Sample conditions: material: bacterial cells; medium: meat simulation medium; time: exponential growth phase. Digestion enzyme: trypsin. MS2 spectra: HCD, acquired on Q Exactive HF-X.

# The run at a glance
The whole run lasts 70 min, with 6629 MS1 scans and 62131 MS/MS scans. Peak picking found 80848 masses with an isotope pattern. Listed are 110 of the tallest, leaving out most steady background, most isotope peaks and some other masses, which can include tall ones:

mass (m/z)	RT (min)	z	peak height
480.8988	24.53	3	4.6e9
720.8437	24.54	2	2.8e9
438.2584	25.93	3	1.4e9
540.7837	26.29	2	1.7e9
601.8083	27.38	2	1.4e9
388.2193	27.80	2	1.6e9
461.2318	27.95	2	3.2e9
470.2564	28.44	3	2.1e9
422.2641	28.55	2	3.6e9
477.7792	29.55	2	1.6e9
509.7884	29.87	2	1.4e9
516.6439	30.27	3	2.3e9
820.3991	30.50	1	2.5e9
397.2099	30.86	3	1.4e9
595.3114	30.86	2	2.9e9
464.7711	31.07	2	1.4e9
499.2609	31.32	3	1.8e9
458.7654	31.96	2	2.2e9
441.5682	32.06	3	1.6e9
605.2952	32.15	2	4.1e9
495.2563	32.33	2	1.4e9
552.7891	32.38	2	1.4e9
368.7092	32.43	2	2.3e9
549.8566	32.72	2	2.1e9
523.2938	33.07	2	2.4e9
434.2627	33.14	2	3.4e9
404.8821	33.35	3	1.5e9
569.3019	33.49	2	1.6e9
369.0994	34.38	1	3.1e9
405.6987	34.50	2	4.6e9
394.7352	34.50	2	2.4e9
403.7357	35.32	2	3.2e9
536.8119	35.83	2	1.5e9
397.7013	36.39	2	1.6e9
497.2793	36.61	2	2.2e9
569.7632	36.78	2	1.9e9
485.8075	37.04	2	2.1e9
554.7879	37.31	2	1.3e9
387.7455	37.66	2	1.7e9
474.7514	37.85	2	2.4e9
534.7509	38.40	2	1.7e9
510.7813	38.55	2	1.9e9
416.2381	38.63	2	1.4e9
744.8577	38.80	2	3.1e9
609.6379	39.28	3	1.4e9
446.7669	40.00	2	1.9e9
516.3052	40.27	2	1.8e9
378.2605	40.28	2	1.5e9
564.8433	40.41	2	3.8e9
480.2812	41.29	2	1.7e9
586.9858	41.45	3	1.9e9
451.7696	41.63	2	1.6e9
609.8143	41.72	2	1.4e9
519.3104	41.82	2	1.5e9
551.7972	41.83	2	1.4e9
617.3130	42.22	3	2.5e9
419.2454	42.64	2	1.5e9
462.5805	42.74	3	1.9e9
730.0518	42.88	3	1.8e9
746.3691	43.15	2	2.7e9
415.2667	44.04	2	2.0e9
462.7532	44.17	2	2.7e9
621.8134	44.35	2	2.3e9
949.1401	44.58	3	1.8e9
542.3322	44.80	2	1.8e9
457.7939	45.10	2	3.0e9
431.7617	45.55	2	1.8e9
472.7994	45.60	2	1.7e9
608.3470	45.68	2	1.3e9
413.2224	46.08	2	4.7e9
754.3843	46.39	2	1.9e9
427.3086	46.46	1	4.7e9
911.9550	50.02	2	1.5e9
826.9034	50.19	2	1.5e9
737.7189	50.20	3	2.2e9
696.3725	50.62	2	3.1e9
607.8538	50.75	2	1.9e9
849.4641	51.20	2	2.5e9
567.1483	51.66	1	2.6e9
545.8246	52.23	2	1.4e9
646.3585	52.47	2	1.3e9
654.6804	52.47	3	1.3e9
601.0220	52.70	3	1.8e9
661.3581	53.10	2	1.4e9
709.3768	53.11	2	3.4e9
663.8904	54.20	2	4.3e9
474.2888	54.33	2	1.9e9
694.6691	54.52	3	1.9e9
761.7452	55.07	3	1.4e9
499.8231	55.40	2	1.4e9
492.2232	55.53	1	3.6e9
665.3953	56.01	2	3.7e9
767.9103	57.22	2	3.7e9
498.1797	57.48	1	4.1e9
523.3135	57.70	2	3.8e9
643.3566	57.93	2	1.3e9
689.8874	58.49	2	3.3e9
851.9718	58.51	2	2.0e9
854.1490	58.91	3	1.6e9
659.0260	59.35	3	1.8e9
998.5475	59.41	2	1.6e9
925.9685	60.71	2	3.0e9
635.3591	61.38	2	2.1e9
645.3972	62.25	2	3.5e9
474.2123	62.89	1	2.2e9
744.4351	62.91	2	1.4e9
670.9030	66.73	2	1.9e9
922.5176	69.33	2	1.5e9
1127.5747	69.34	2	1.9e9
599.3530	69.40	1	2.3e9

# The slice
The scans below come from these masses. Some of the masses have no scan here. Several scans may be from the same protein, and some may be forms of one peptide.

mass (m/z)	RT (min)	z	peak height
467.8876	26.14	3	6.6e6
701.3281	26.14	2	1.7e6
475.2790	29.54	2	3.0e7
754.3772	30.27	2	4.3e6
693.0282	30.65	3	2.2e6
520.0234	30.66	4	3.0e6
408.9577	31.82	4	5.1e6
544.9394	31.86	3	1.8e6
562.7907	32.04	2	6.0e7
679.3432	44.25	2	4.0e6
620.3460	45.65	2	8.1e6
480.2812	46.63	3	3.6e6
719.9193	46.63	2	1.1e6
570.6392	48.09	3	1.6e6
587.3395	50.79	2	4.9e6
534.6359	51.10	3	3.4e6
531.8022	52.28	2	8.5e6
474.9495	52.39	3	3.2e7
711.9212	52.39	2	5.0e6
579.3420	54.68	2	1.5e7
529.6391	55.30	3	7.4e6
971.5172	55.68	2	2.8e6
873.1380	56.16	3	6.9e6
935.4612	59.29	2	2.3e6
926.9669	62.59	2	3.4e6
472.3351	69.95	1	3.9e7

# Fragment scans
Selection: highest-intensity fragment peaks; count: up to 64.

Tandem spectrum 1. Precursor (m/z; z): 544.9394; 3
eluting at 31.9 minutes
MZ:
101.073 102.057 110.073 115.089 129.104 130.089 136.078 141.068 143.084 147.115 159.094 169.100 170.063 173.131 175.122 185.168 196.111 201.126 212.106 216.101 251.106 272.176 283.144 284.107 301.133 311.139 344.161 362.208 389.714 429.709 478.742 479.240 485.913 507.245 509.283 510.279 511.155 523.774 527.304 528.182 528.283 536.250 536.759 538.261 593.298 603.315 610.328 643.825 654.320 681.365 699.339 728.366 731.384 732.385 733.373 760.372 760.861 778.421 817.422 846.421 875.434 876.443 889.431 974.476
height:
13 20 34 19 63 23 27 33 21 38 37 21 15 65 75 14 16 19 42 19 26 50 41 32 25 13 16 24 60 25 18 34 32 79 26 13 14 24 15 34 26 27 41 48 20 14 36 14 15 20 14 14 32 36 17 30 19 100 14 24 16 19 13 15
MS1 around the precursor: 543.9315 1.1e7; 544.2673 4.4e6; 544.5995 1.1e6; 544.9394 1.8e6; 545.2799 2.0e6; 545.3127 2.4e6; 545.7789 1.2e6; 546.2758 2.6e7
Putative peptide: LPM(+15.99)AHIYHENTYK
Confidence: 60%
Runners-up: none
Matched peaks: 147.12: y1, 654.32: y5, 130.09: y1-NH3, 778.42: b7-CH4SO, 110.07: Imm-H, 136.08: Imm-Y

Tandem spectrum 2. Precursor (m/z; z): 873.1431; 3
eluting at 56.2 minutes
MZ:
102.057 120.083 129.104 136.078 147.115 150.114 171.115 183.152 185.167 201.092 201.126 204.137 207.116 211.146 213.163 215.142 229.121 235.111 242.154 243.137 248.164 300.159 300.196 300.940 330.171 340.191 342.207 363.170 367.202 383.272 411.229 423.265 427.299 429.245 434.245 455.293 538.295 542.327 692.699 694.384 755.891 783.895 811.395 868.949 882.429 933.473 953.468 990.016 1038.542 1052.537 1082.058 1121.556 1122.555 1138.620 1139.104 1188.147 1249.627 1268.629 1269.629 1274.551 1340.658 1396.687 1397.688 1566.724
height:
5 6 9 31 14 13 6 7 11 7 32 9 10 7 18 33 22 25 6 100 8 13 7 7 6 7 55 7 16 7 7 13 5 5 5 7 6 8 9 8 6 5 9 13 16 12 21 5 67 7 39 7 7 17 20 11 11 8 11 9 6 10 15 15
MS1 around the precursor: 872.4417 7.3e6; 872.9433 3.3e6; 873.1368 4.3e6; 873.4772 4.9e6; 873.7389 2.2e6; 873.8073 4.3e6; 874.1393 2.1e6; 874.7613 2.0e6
Putative peptide: LEVLSPIEGITQEEQEKGVDYIK
Confidence: 90%
Runners-up: none
Matched peaks: 147.12: y1, 423.27: y3, 538.30: y4, 694.38: y6, 783.90: y13^2, 868.95: y15^2, 933.47: y16^2, 990.02: y17^2, 1038.54: y18^2, 1082.06: y19^2, 1188.15: y21^2, 243.14: b2, 342.21: b3, 455.29: b4, 542.33: b5, 129.10: y1-H2O, 215.14: a2, 427.30: a4, 171.12: internal GI, 183.15: internal PI-CO, 185.17: internal VL-CO, 201.13: internal LS, 211.15: internal PI, 213.16: internal VL, 229.12: internal EV, 300.16: internal IEG, 300.20: internal VLS, 340.19: internal PIE, 102.06: Imm-E, 136.08: Imm-Y

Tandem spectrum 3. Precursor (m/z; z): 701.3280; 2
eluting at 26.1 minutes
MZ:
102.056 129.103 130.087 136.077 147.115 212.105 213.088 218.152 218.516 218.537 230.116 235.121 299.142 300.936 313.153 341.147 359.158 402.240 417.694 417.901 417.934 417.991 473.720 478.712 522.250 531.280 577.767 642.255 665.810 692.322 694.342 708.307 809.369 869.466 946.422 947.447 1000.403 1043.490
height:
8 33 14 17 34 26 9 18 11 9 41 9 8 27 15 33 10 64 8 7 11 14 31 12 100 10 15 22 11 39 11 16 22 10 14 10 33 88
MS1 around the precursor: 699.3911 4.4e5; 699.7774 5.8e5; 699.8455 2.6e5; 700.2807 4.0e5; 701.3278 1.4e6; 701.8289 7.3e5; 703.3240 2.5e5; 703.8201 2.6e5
Putative peptide: AGTEPHDYEPSAK
Confidence: 99%
Runners-up: none
Matched peaks: 147.12: y1, 218.15: y2, 402.24: y4, 531.28: y5, 694.34: y6, 809.37: y7, 946.42: y8, 473.72: y8^2, 1043.49: y9, 522.25: y9^2, 665.81: y12^2, 230.12: b3, 359.16: b4, 708.31: b7, 1000.40: b9, 129.10: y1-H2O, 130.09: y1-NH3, 577.77: y10-H2O^2, 212.11: b3-H2O, 341.15: b4-H2O, 692.32: prec-H2O^2, 235.12: internal PH, 642.26: internal PHDYE, 102.06: Imm-E, 136.08: Imm-Y

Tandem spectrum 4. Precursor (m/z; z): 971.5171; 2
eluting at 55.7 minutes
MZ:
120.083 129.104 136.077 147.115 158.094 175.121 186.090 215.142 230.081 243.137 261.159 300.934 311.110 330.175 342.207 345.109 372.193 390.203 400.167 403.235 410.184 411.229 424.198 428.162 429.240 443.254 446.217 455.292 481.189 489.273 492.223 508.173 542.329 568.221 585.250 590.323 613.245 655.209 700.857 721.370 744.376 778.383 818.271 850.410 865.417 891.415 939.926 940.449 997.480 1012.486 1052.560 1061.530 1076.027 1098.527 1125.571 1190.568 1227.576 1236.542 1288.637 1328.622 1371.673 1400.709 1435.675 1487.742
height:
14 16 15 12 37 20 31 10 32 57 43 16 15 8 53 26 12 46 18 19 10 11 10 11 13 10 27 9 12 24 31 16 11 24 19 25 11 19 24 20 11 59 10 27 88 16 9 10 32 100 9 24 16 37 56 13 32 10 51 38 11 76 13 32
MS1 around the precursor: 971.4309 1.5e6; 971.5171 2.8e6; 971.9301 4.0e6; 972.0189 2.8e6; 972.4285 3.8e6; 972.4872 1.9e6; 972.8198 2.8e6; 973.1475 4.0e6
Against scan 2, this peptide measures about 675.39 Da lighter. The peaks in common include scan 2's b2, b3, b4, b5 and y1. Moved by the same mass, divided by the ion's charge: scan 2's y18^2 to 700.86 (y12^2 here), y19^2 to 744.38 (y13^2 here).
Putative peptide: LEVLSPIEGITQEEQEK
Confidence: 99%
Runners-up: none
Matched peaks: 147.12: y1, 891.42: y7, 1061.53: y9, 1190.57: y10, 1400.71: y12, 700.86: y12^2, 1487.74: y13, 744.38: y13^2, 243.14: b2, 342.21: b3, 455.29: b4, 542.33: b5, 129.10: y1-H2O, 215.14: a2, 429.24: internal EVLS
Probable second peptide in the scan: NDDYM(+15.99)YLFSPYDVER/2 at m/z 971.93, with 175.12: y1, 230.08: b2, 345.11: b3, 403.24: y3, 508.17: b4, 655.21: b5, 778.38: y6, 818.27: b6, 865.42: y7, 1012.49: y8, 1125.57: y9, 1288.64: y10, 1435.68: y11

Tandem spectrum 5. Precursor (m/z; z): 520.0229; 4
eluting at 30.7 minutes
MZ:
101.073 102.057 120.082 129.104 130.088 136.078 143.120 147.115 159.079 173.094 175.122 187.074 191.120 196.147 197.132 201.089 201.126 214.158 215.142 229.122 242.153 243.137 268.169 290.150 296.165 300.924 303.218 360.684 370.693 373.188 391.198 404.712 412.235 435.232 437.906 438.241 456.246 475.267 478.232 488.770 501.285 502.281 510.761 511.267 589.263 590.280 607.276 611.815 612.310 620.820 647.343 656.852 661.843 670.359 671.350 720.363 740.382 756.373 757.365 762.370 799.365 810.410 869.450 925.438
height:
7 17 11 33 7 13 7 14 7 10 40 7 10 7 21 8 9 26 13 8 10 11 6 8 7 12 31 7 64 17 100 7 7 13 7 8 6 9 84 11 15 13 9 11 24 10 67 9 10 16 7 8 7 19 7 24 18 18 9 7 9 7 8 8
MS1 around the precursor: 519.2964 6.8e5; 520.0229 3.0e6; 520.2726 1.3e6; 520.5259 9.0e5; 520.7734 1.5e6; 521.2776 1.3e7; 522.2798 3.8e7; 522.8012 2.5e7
Putative peptide: QIAEKNEKDTTVLESTDR
Confidence: 90%
Runners-up: none
Matched peaks: 175.12: y1, 290.15: y2, 391.20: y3, 478.23: y4, 607.28: y5, 720.36: y6, 360.68: y6^2, 511.27: y9^2, 242.15: b2, 373.19: y3-H2O, 589.26: y5-H2O, 296.17: b3-NH3, 620.82: b11-H2O^2, 670.36: b12-H2O^2, 101.07: a1, 214.16: a2, 173.09: internal AE-CO, 201.09: internal AE, 201.13: internal TV, 215.14: internal LE-CO, 243.14: internal LE, 102.06: Imm-E

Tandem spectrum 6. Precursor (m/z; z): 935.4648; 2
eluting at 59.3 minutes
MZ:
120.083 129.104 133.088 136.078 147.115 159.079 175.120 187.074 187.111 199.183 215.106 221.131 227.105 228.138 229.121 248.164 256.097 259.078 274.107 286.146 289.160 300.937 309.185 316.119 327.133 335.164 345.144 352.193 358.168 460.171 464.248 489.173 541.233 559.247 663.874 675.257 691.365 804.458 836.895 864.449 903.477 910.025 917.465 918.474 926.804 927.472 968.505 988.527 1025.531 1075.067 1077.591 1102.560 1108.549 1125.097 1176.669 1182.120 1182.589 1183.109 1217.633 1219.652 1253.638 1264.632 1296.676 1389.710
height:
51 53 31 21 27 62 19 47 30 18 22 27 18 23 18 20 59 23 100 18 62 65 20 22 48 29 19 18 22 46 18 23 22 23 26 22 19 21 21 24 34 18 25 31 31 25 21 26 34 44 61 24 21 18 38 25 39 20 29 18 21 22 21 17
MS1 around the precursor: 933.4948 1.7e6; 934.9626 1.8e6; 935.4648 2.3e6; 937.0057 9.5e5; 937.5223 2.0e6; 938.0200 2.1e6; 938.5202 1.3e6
Putative peptide: EM(+15.99)ETWVSSVLTNIDTK at M+1
Confidence: 90%
Runners-up: none
Matched peaks: 147.12: y1, 248.16: y2, 691.37: y6, 804.46: y7, 1077.59: y10, 1176.67: y11, 129.10: y1-H2O, 259.08: b2-H2O, 489.17: b4-H2O, 675.26: b5-H2O

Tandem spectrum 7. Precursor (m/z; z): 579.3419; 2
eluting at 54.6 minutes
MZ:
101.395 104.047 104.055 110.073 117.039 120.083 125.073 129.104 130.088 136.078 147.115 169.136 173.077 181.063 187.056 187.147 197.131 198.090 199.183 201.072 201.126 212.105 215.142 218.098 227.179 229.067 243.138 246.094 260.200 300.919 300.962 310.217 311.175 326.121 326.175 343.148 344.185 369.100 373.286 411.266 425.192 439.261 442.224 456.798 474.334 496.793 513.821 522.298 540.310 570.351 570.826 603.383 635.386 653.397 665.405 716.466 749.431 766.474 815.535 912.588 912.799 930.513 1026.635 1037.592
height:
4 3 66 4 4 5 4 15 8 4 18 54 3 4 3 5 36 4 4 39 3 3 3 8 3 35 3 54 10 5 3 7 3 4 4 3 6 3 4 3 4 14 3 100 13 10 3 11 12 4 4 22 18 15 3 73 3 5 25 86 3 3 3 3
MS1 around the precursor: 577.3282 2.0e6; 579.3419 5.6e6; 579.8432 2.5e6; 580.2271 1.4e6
Putative peptide: MNPVIETIIK
Confidence: 99%
Runners-up: none
Matched peaks: 147.12: y1, 260.20: y2, 373.29: y3, 474.33: y4, 603.38: y5, 716.47: y6, 815.54: y7, 912.59: y8, 456.80: y8^2, 1026.64: y9, 513.82: y9^2, 246.09: b2, 343.15: b3, 129.10: y1-H2O, 130.09: y1-NH3, 229.07: b2-NH3, 326.12: b3-NH3, 425.19: b4-NH3, 218.10: a2, 570.83: prec-NH3^2, 169.14: internal PV-CO, 187.15: internal TI-CO, 197.13: internal PV, 199.18: internal II-CO, 212.11: internal NP, 215.14: internal TI, 227.18: internal II, 243.14: internal IE, 310.22: internal PVI, 311.18: internal NPV, 326.18: internal IET-H2O, 344.19: internal IET, 439.26: internal PVIE, 540.31: internal PVIET, 653.40: internal PVIETI, 104.06: Imm-M

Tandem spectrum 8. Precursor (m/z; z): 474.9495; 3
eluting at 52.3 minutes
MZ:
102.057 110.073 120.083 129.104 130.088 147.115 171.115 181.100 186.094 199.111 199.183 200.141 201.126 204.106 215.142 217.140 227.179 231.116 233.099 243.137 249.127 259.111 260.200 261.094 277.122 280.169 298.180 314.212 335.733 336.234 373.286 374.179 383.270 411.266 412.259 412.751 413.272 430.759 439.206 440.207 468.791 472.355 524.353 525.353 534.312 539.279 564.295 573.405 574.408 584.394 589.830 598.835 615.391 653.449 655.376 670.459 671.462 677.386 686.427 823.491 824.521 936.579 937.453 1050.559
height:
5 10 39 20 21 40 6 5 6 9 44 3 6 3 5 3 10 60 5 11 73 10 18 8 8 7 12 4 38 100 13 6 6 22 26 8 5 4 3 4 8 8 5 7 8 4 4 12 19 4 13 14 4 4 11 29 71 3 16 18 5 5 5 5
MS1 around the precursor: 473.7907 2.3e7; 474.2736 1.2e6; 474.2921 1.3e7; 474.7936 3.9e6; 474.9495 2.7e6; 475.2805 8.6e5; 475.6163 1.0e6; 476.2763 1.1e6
Putative peptide: LLEMIHAQNLLK
Confidence: 99%
Runners-up: none
Matched peaks: 147.12: y1, 260.20: y2, 373.29: y3, 615.39: y5, 686.43: y6, 823.49: y7, 936.58: y8, 468.79: y8^2, 534.31: y9^2, 598.84: y10^2, 655.38: y11^2, 227.18: b2, 1050.56: b9, 129.10: y1-H2O, 130.09: y1-NH3, 589.83: y10-H2O^2, 199.18: a2, 374.18: internal LEM, 102.06: Imm-E, 110.07: Imm-H

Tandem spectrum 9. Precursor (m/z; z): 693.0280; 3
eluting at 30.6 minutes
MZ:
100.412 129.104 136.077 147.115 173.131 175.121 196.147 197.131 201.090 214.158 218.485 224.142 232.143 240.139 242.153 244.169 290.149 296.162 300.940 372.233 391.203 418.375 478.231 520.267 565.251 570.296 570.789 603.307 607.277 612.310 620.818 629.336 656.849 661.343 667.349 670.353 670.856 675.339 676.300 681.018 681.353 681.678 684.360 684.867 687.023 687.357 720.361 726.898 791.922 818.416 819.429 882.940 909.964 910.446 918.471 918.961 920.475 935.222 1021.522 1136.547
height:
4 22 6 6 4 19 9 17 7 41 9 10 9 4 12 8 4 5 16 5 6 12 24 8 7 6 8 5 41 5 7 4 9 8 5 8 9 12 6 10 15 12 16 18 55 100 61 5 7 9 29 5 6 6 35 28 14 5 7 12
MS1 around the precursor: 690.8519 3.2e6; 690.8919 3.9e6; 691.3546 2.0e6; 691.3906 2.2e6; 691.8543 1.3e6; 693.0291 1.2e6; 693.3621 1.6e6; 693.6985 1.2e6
The same neutral mass as scan 5, in a different charge state and at about the same time. Recurring here: scan 5's b2, y1, y2, y3, y4, y5 and y6.
Putative peptide: QIAEKNEKDTTVLESTDR
Confidence: 99%
Runners-up: none
Matched peaks: 175.12: y1, 290.15: y2, 391.20: y3, 478.23: y4, 607.28: y5, 720.36: y6, 819.43: y7, 920.48: y8, 1021.52: y9, 1136.55: y10, 818.42: y14^2, 882.94: y15^2, 918.47: y16^2, 242.15: b2, 684.36: b6, 909.96: y16-NH3^2, 224.14: b2-H2O, 296.16: b3-NH3, 667.35: b6-NH3, 520.27: b9-NH3^2, 570.30: b10-H2O^2, 570.79: b10-NH3^2, 620.82: b11-H2O^2, 670.35: b12-H2O^2, 670.86: b12-NH3^2, 726.90: b13-H2O^2, 791.92: b14-NH3^2, 214.16: a2, 687.02: prec-H2O^3, 687.36: prec-NH3^3, 201.09: internal AE

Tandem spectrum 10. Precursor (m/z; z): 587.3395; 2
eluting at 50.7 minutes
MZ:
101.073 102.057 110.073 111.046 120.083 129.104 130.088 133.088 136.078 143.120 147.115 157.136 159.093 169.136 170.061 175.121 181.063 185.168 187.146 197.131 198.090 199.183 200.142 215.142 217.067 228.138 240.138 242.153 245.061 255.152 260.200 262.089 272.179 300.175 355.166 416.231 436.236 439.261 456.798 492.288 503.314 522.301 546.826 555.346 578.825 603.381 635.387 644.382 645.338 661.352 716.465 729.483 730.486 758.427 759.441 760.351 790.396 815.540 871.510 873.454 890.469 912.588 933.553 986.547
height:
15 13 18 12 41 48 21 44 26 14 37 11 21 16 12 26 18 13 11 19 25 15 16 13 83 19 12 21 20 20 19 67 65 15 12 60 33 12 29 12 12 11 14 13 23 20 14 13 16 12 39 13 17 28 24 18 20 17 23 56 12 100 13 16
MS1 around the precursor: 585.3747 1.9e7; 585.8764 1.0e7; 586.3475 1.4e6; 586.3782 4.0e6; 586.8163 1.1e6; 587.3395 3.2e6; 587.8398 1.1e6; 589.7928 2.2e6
Relative to scan 7, the neutral mass is about 16.00 Da heavier. Recurring here: that scan's y1, y2, y5, y6, y7, y8 and y8^2. Moved by the same mass: scan 7's b2 to 262.09.
Putative peptide: M(+15.99)NPVIETIIK
Confidence: 99%
Runners-up: none
Matched peaks: 147.12: y1, 260.20: y2, 603.38: y5, 716.47: y6, 815.54: y7, 912.59: y8, 456.80: y8^2, 262.09: b2, 129.10: y1-H2O, 130.09: y1-NH3, 198.09: b2-CH4SO, 245.06: b2-NH3, 578.83: prec-NH3^2, 439.26: internal PVIE, 102.06: Imm-E

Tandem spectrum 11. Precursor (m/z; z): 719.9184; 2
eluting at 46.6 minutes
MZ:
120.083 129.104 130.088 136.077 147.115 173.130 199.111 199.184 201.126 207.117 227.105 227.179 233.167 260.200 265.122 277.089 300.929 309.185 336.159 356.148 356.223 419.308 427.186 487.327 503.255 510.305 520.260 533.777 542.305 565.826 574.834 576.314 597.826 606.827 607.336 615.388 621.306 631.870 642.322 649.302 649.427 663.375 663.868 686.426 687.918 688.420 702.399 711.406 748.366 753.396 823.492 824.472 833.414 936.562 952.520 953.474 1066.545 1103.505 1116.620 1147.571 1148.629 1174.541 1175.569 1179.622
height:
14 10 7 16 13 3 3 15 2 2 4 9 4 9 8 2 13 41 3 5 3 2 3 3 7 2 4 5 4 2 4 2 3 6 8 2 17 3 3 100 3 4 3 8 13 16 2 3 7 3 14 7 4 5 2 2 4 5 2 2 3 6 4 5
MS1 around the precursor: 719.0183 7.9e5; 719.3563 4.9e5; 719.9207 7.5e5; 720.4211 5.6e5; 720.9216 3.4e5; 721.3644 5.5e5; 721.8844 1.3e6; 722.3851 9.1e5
Compared with scan 8, the neutral mass is about 16.00 Da heavier. The peaks in common include that scan's b2, y1, y2, y5, y6, y7 and y8. Shifted by that mass, divided by the ion's charge: scan 8's b9 to 1066.55, y9^2 to 542.31, y10^2 to 606.83, y11^2 to 663.38.
Putative peptide: LLEM(+15.99)IHAQNLLK
Confidence: 99%
Runners-up: none
Matched peaks: 147.12: y1, 260.20: y2, 487.33: y4, 615.39: y5, 686.43: y6, 823.49: y7, 936.56: y8, 542.31: y9^2, 606.83: y10^2, 663.38: y11^2, 227.18: b2, 356.22: b3, 503.26: b4, 753.40: b6, 1066.55: b9, 533.78: b9^2, 1179.62: b10, 129.10: y1-H2O, 130.09: y1-NH3, 510.31: y9-CH4SO^2, 574.83: y10-CH4SO^2, 597.83: y10-H2O^2, 199.18: a2, 687.92: prec-CH4SO^2, 711.41: prec-NH3^2, 688.42: prec-CH4SO^2 13C

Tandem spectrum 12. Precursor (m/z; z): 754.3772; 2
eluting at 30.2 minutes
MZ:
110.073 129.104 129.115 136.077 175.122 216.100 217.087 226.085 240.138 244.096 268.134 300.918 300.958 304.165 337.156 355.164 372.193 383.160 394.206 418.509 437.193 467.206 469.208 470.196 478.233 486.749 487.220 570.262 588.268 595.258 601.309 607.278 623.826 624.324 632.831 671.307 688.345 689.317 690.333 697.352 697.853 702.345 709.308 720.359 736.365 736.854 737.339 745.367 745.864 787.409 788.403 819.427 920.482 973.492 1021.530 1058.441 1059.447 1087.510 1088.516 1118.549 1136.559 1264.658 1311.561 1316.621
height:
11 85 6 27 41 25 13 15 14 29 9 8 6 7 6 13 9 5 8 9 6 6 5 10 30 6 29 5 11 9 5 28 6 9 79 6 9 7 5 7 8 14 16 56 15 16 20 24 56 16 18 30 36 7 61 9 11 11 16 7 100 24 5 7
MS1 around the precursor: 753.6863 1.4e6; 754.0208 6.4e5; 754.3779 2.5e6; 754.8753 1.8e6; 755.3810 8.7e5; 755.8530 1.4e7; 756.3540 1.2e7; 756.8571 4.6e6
Against scan 9, the neutral mass is about 569.32 Da lighter. Shared peaks include that scan's y1, y4, y5, y6, y7, y8, y9 and y10.
Putative peptide: NEKDTTVLESTDR
Confidence: 99%
Runners-up: none
Matched peaks: 175.12: y1, 478.23: y4, 607.28: y5, 720.36: y6, 819.43: y7, 920.48: y8, 1021.53: y9, 1136.56: y10, 1264.66: y11, 632.83: y11^2, 697.35: y12^2, 244.10: b2, 372.19: b3, 487.22: b4, 588.27: b5, 689.32: b6, 702.35: y6-H2O, 1118.55: y10-H2O, 623.83: y11-H2O^2, 624.32: y11-NH3^2, 688.35: y12-H2O^2, 226.09: b2-H2O, 355.16: b3-NH3, 469.21: b4-H2O, 470.20: b4-NH3, 570.26: b5-H2O, 671.31: b6-H2O, 216.10: a2, 745.37: prec-H2O^2, 745.86: prec-NH3^2, 129.12: Imm-R, 697.85: y12^2 13C

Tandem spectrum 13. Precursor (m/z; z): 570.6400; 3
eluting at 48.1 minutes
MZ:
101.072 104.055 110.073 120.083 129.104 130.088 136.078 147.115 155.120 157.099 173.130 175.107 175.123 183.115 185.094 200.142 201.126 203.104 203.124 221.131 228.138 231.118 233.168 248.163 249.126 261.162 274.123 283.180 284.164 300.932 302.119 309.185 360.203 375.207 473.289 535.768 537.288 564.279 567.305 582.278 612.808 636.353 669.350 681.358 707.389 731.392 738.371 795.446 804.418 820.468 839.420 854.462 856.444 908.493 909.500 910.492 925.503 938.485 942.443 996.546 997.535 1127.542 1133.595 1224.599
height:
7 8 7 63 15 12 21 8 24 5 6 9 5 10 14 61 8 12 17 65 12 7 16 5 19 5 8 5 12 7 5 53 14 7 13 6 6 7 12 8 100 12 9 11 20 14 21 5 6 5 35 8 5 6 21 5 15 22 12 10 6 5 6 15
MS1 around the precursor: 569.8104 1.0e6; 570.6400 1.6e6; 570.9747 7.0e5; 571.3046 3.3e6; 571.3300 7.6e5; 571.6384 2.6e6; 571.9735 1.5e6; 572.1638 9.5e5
Putative peptide: TFVTQHAAFAYLANR
Confidence: 99%
Runners-up: none
Matched peaks: 175.12: y1, 360.20: y3, 473.29: y4, 636.35: y5, 707.39: y6, 854.46: y7, 925.50: y8, 996.55: y9, 1133.60: y10, 567.31: y10^2, 731.39: y13^2, 249.13: b2, 856.44: b8, 231.12: b2-H2O, 839.42: b8-NH3, 221.13: a2, 101.07: Imm-Q, 110.07: Imm-H, 120.08: Imm-F, 136.08: Imm-Y

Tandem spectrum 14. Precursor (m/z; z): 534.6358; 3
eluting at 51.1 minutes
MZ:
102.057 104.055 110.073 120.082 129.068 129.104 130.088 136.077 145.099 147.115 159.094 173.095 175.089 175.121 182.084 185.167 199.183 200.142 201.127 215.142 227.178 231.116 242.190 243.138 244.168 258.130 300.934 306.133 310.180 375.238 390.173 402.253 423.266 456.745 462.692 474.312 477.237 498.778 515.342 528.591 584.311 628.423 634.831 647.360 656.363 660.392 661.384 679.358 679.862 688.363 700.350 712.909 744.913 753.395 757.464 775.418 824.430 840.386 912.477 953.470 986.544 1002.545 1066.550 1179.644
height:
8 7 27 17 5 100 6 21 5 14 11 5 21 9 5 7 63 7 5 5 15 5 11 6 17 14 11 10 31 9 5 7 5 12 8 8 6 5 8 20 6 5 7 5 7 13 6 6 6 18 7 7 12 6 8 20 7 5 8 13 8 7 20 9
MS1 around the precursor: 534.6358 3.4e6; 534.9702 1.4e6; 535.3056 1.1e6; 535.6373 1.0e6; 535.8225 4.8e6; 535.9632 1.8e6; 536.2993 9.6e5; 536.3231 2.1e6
Relative to scan 11, the neutral mass is about 163.06 Da heavier. The peaks in common include scan 11's b2, b6, b9 and b10. Moved by the same mass, divided by the ion's charge: that scan's y1 to 310.18 (y2 here), y2 to 423.27 (y3 here), y7 to 986.54 (y8 here), y10^2 to 688.36 (y11^2 here), y11^2 to 744.91 (y12^2 here).
Putative peptide: LLEM(+15.99)IHAQNLLKY
Confidence: 99%
Runners-up: none
Matched peaks: 182.08: y1, 310.18: y2, 423.27: y3, 986.54: y8, 688.36: y11^2, 744.91: y12^2, 227.18: b2, 753.40: b6, 824.43: b7, 1066.55: b9, 1179.64: b10, 656.36: y11-CH4SO^2, 679.36: y11-H2O^2, 679.86: y11-NH3^2, 712.91: y12-CH4SO^2, 1002.55: b9-CH4SO, 199.18: a2, 390.17: internal LEM(+15.99), 102.06: Imm-E, 104.06: Imm-M, 110.07: Imm-H, 136.08: Imm-Y

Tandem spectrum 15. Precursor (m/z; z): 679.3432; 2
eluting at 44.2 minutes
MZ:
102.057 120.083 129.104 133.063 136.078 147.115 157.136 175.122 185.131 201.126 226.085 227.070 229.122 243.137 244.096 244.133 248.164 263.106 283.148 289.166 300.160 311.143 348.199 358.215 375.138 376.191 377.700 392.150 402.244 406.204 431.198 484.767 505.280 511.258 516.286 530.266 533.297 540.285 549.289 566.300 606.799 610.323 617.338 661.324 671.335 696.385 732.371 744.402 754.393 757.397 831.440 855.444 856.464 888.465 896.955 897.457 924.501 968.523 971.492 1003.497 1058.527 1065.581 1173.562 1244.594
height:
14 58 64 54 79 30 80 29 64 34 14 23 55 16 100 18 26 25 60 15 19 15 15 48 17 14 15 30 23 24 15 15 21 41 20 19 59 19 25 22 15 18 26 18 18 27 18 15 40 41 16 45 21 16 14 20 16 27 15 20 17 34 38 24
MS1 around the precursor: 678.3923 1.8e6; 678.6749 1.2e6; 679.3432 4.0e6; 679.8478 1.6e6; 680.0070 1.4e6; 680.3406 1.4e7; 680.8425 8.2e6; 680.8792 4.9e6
Putative peptide: IADSDVFVYNSK
Confidence: 99%
Runners-up: none
Matched peaks: 147.12: y1, 511.26: y4, 610.32: y5, 757.40: y6, 856.46: y7, 971.49: y8, 1058.53: y9, 1173.56: y10, 1244.59: y11, 185.13: b2, 300.16: b3, 129.10: y1-H2O, 157.14: a2, 120.08: Imm-F, 136.08: Imm-Y
Probable second peptide in the scan: DQMAIDKTM(+15.99)IELDGTPNK/3 at m/z 679.34, with 244.10: b2, 358.22: y3, 375.14: b3, 516.29: y5, 744.40: y7

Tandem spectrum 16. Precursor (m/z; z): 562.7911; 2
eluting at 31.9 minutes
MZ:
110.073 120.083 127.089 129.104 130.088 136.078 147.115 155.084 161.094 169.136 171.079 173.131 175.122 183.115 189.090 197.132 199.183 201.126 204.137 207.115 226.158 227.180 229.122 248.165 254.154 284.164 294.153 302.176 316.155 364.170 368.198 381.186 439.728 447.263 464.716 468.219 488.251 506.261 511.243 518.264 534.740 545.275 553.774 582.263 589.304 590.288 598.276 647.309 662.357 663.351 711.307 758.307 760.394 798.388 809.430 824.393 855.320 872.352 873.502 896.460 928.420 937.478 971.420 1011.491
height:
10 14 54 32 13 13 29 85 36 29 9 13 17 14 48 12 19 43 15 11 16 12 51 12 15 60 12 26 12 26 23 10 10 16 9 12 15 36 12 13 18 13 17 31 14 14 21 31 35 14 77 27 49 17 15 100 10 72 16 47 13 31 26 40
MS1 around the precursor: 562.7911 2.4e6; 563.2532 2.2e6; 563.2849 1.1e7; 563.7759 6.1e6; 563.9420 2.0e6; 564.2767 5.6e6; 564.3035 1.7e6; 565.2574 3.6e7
Putative peptide: IDSFTNQATK
Confidence: 99%
Runners-up: none
Matched peaks: 147.12: y1, 248.17: y2, 447.26: y4, 662.36: y6, 809.43: y7, 896.46: y8, 1011.49: y9, 229.12: b2, 316.16: b3, 129.10: y1-H2O, 130.09: y1-NH3, 302.18: y3-NH3, 439.73: y8-H2O^2, 201.13: a2, 120.08: Imm-F
Probable second peptide in the scan: GPVNC(+57.02)SFC(+57.02)GK/2 at m/z 563.25, with 155.08: b2, 204.14: y2, 254.15: b3, 364.17: y3, 368.20: b4, 511.24: y4, 598.28: y5, 758.31: y6, 872.35: y7, 971.42: y8

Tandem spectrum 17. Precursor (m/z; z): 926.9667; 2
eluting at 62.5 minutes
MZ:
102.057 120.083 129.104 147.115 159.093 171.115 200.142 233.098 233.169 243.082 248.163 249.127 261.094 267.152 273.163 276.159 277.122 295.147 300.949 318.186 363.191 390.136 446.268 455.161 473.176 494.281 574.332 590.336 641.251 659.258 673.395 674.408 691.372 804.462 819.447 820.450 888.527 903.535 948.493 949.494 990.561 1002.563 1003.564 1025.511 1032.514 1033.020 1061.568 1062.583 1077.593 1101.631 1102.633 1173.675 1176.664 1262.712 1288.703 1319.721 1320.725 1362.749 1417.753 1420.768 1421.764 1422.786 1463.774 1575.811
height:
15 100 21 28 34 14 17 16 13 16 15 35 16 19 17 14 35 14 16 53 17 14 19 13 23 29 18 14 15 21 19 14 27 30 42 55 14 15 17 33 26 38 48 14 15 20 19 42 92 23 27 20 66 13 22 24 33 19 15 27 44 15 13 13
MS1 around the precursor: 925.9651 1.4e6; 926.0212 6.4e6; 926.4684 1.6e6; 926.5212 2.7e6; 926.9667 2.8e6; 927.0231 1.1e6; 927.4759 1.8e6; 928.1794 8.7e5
Putative peptide: EMETWVSSVLTNIDTK
Confidence: 99%
Runners-up: none
Matched peaks: 147.12: y1, 248.16: y2, 363.19: y3, 691.37: y6, 804.46: y7, 903.54: y8, 990.56: y9, 1077.59: y10, 1176.66: y11, 1362.75: y12, 261.09: b2, 390.14: b3, 129.10: y1-H2O, 1575.81: y14-NH3, 243.08: b2-H2O, 473.18: b4-H2O, 659.26: b5-H2O, 102.06: a1, 233.10: a2, 159.09: Imm-W
Probable second peptide in the scan: FEGTEDAVDTIVQAVEK/2 at m/z 925.97, with 276.16: y2, 277.12: b2, 446.27: y4, 673.40: y6, 1002.56: y9, 1101.63: y10

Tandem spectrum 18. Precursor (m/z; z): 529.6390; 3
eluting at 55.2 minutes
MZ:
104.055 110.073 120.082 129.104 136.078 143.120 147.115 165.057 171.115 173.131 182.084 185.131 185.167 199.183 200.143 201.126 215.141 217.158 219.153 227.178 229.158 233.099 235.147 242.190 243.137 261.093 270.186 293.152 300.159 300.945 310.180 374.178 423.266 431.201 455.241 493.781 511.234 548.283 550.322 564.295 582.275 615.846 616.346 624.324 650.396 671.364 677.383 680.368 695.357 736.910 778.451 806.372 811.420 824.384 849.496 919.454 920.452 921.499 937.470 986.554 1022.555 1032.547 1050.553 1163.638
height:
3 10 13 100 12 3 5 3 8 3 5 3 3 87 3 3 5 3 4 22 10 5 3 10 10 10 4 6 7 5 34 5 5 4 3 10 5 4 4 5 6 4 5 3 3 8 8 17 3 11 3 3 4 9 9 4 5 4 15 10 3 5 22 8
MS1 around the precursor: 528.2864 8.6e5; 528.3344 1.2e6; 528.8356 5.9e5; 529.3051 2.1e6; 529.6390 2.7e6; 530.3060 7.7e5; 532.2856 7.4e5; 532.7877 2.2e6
Putative peptide: LLEMIHAQNLLKY at M+1
Confidence: 99%
Runners-up: none
Matched peaks: 182.08: y1, 310.18: y2, 423.27: y3, 650.40: y5, 778.45: y6, 849.50: y7, 986.55: y8, 493.78: y8^2, 550.32: y9^2, 615.85: y10^2, 680.37: y11^2, 736.91: y12^2, 227.18: b2, 1050.55: b9, 1163.64: b10, 293.15: y2-NH3, 671.36: y11-H2O^2, 1032.55: b9-H2O, 199.18: a2, 1022.56: a9, 215.14: internal LE-CO, 233.10: internal EM-CO, 242.19: internal LK, 243.14: internal LE, 261.09: internal EM, 374.18: internal LEM, 104.06: Imm-M, 110.07: Imm-H, 136.08: Imm-Y, 616.35: y10^2 13C

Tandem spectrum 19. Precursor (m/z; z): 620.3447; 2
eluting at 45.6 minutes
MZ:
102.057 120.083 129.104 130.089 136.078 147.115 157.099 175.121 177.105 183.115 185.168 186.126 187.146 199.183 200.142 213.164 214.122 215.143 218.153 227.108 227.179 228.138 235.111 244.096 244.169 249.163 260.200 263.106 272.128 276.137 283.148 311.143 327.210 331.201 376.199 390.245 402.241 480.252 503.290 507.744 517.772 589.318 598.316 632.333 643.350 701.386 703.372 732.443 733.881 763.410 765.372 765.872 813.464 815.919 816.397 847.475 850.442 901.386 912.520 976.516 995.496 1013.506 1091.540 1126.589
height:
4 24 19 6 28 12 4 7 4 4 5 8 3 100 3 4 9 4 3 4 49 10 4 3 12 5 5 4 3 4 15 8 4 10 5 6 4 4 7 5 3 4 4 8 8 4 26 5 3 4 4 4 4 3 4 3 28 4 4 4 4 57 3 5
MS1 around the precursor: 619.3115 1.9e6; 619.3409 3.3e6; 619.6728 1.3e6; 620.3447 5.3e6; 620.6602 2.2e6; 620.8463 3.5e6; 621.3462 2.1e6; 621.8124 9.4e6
Putative peptide: IIYFAETASPK
Confidence: 99%
Runners-up: none
Matched peaks: 147.12: y1, 244.17: y2, 331.20: y3, 402.24: y4, 503.29: y5, 632.33: y6, 703.37: y7, 850.44: y8, 1013.51: y9, 1126.59: y10, 227.18: b2, 390.25: b3, 129.10: y1-H2O, 130.09: y1-NH3, 995.50: y9-H2O, 199.18: a2, 283.15: internal YF-CO, 311.14: internal YF, 102.06: Imm-E, 120.08: Imm-F, 136.08: Imm-Y

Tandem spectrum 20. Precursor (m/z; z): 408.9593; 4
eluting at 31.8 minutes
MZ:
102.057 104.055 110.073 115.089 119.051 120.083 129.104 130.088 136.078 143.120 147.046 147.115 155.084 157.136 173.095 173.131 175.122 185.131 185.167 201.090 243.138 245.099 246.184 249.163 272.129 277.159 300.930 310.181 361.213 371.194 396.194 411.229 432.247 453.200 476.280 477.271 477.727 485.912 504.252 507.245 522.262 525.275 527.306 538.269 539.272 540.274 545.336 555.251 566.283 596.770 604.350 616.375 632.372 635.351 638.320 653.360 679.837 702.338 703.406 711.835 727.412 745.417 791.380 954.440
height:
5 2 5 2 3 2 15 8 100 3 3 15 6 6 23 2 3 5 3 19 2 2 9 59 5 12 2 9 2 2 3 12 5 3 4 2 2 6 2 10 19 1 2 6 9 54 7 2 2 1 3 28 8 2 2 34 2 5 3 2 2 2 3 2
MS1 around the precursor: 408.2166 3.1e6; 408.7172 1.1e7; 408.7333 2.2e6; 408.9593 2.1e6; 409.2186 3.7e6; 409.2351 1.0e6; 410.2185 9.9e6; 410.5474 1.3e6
Putative peptide: LPM(+15.99)AHIYHENTYK
Confidence: 99%
Runners-up: none
Matched peaks: 147.12: y1, 310.18: y2, 411.23: y3, 525.28: y4, 791.38: y6, 396.19: y6^2, 954.44: y7, 477.73: y7^2, 638.32: y10^2, 711.84: y11^2, 507.25: y12^3, 566.28: b5, 129.10: y1-H2O, 130.09: y1-NH3, 679.84: y11-CH4SO^2, 453.20: internal PM(+15.99)AH, 102.06: Imm-E, 104.06: Imm-M, 110.07: Imm-H, 136.08: Imm-Y

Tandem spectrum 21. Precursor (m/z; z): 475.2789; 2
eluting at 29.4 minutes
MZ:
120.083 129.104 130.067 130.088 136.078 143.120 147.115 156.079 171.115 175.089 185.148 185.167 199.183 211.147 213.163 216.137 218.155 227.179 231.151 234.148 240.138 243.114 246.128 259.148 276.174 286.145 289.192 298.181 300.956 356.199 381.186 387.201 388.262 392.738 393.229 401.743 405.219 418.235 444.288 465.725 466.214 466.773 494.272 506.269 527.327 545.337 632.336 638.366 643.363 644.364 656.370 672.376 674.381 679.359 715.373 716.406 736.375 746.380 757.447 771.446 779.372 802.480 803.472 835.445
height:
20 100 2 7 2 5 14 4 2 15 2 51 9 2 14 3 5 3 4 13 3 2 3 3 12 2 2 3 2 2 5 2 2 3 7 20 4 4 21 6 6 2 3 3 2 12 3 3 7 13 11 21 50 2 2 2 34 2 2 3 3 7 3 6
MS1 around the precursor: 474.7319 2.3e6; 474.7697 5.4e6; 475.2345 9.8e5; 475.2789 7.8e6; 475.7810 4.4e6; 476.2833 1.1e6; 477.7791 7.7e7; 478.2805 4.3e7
Putative peptide: FKETPLSK
Confidence: 99%
Runners-up: none
Matched peaks: 147.12: y1, 234.15: y2, 444.29: y4, 545.34: y5, 674.38: y6, 802.48: y7, 401.74: y7^2, 276.17: b2, 405.22: b3, 506.27: b4, 716.41: b6, 129.10: y1-H2O, 130.09: y1-NH3, 216.14: y2-H2O, 527.33: y5-H2O, 656.37: y6-H2O, 392.74: y7-H2O^2, 393.23: y7-NH3^2, 259.15: b2-NH3, 298.18: internal PLS, 120.08: Imm-F
Probable second peptide in the scan: IVGGQIM(+15.99)SK/2 at m/z 474.77, with 213.16: b2, 381.19: y3, 494.27: y4, 679.36: y6, 736.38: y7, 835.45: y8

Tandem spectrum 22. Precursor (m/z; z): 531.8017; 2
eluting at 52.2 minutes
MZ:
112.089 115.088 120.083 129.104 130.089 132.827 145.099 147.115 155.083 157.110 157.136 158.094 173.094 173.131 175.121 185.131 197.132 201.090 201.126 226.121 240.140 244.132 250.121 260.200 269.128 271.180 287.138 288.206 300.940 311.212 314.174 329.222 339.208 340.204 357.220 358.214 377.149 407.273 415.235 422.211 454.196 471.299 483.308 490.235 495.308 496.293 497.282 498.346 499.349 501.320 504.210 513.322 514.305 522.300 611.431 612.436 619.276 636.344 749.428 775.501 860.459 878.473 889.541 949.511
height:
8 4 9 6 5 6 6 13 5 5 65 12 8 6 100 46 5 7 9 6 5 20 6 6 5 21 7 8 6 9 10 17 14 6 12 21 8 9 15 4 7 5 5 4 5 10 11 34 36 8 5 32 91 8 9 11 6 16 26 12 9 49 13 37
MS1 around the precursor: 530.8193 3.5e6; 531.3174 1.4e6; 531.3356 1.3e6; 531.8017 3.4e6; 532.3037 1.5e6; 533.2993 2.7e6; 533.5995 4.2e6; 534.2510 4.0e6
Putative peptide: LAELNDFIK
Confidence: 99%
Runners-up: none
Matched peaks: 147.12: y1, 260.20: y2, 407.27: y3, 522.30: y4, 636.34: y5, 749.43: y6, 878.47: y7, 949.51: y8, 185.13: b2, 314.17: b3, 129.10: y1-H2O, 130.09: y1-NH3, 860.46: y7-H2O, 157.14: a2, 377.15: internal NDF, 490.24: internal LNDF, 120.08: Imm-F

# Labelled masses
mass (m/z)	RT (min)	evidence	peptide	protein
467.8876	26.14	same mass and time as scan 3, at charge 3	AGTEPHDYEPSAK	Metal ABC transporter substrate-binding protein (A0AAW9JWB4)
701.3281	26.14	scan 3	AGTEPHDYEPSAK	Metal ABC transporter substrate-binding protein (A0AAW9JWB4)
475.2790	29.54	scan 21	FKETPLSK	nfsA
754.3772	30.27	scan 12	NEKDTTVLESTDR	nfsA
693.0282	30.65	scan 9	QIAEKNEKDTTVLESTDR	nfsA
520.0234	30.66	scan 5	QIAEKNEKDTTVLESTDR	nfsA
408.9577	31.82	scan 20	LPM(+15.99)AHIYHENTYK	nfsA
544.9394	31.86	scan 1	LPM(+15.99)AHIYHENTYK (uncertain)	nfsA, if the peptide is right
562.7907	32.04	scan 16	IDSFTNQATK	nfsA
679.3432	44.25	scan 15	IADSDVFVYNSK	Metal ABC transporter substrate-binding protein (A0AAW9JWB4)
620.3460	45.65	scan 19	IIYFAETASPK	Metal ABC transporter substrate-binding protein (A0AAW9JWB4)
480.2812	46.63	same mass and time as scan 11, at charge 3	LLEM(+15.99)IHAQNLLK	nfsA
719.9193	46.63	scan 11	LLEM(+15.99)IHAQNLLK	nfsA
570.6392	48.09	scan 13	TFVTQHAAFAYLANR	Metal ABC transporter substrate-binding protein (A0AAW9JWB4)
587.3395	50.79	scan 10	M(+15.99)NPVIETIIK	nfsA
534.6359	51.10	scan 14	LLEM(+15.99)IHAQNLLKY	nfsA
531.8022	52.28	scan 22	LAELNDFIK	Metal ABC transporter substrate-binding protein (A0AAW9JWB4)
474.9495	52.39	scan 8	LLEMIHAQNLLK	nfsA
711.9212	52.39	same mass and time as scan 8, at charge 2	LLEMIHAQNLLK	nfsA
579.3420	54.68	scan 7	MNPVIETIIK	nfsA
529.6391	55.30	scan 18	LLEMIHAQNLLKY at M+1	nfsA
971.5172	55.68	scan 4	LEVLSPIEGITQEEQEK	Metal ABC transporter substrate-binding protein (A0AAW9JWB4)
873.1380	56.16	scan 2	LEVLSPIEGITQEEQEKGVDYIK	Metal ABC transporter substrate-binding protein (A0AAW9JWB4)
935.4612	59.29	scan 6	EM(+15.99)ETWVSSVLTNIDTK at M+1	Metal ABC transporter substrate-binding protein (A0AAW9JWB4)
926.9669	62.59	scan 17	EMETWVSSVLTNIDTK	Metal ABC transporter substrate-binding protein (A0AAW9JWB4)
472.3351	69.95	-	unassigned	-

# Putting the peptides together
- Scans 2, 3, 4, 6, 13, 15, 17, 19 and 22: 8 peptides of Metal ABC transporter substrate-binding protein (RAK27_03915, A0AAW9JWB4). These scans cover residues 64-76, 81-108, 204-218, 240-248, 254-264 and 277-299 of its 313 residues.
- Scans 5, 7, 8, 9, 10, 11, 12, 14, 16, 18, 20 and 21: 8 peptides of Oxygen-insensitive NADPH nitroreductase (nfsA, A0AAW9JWX4). These scans cover residues 1-10, 17-24, 87-104, 174-186, 215-224 and 236-248 of its 248 residues. Scan 1 may belong here too.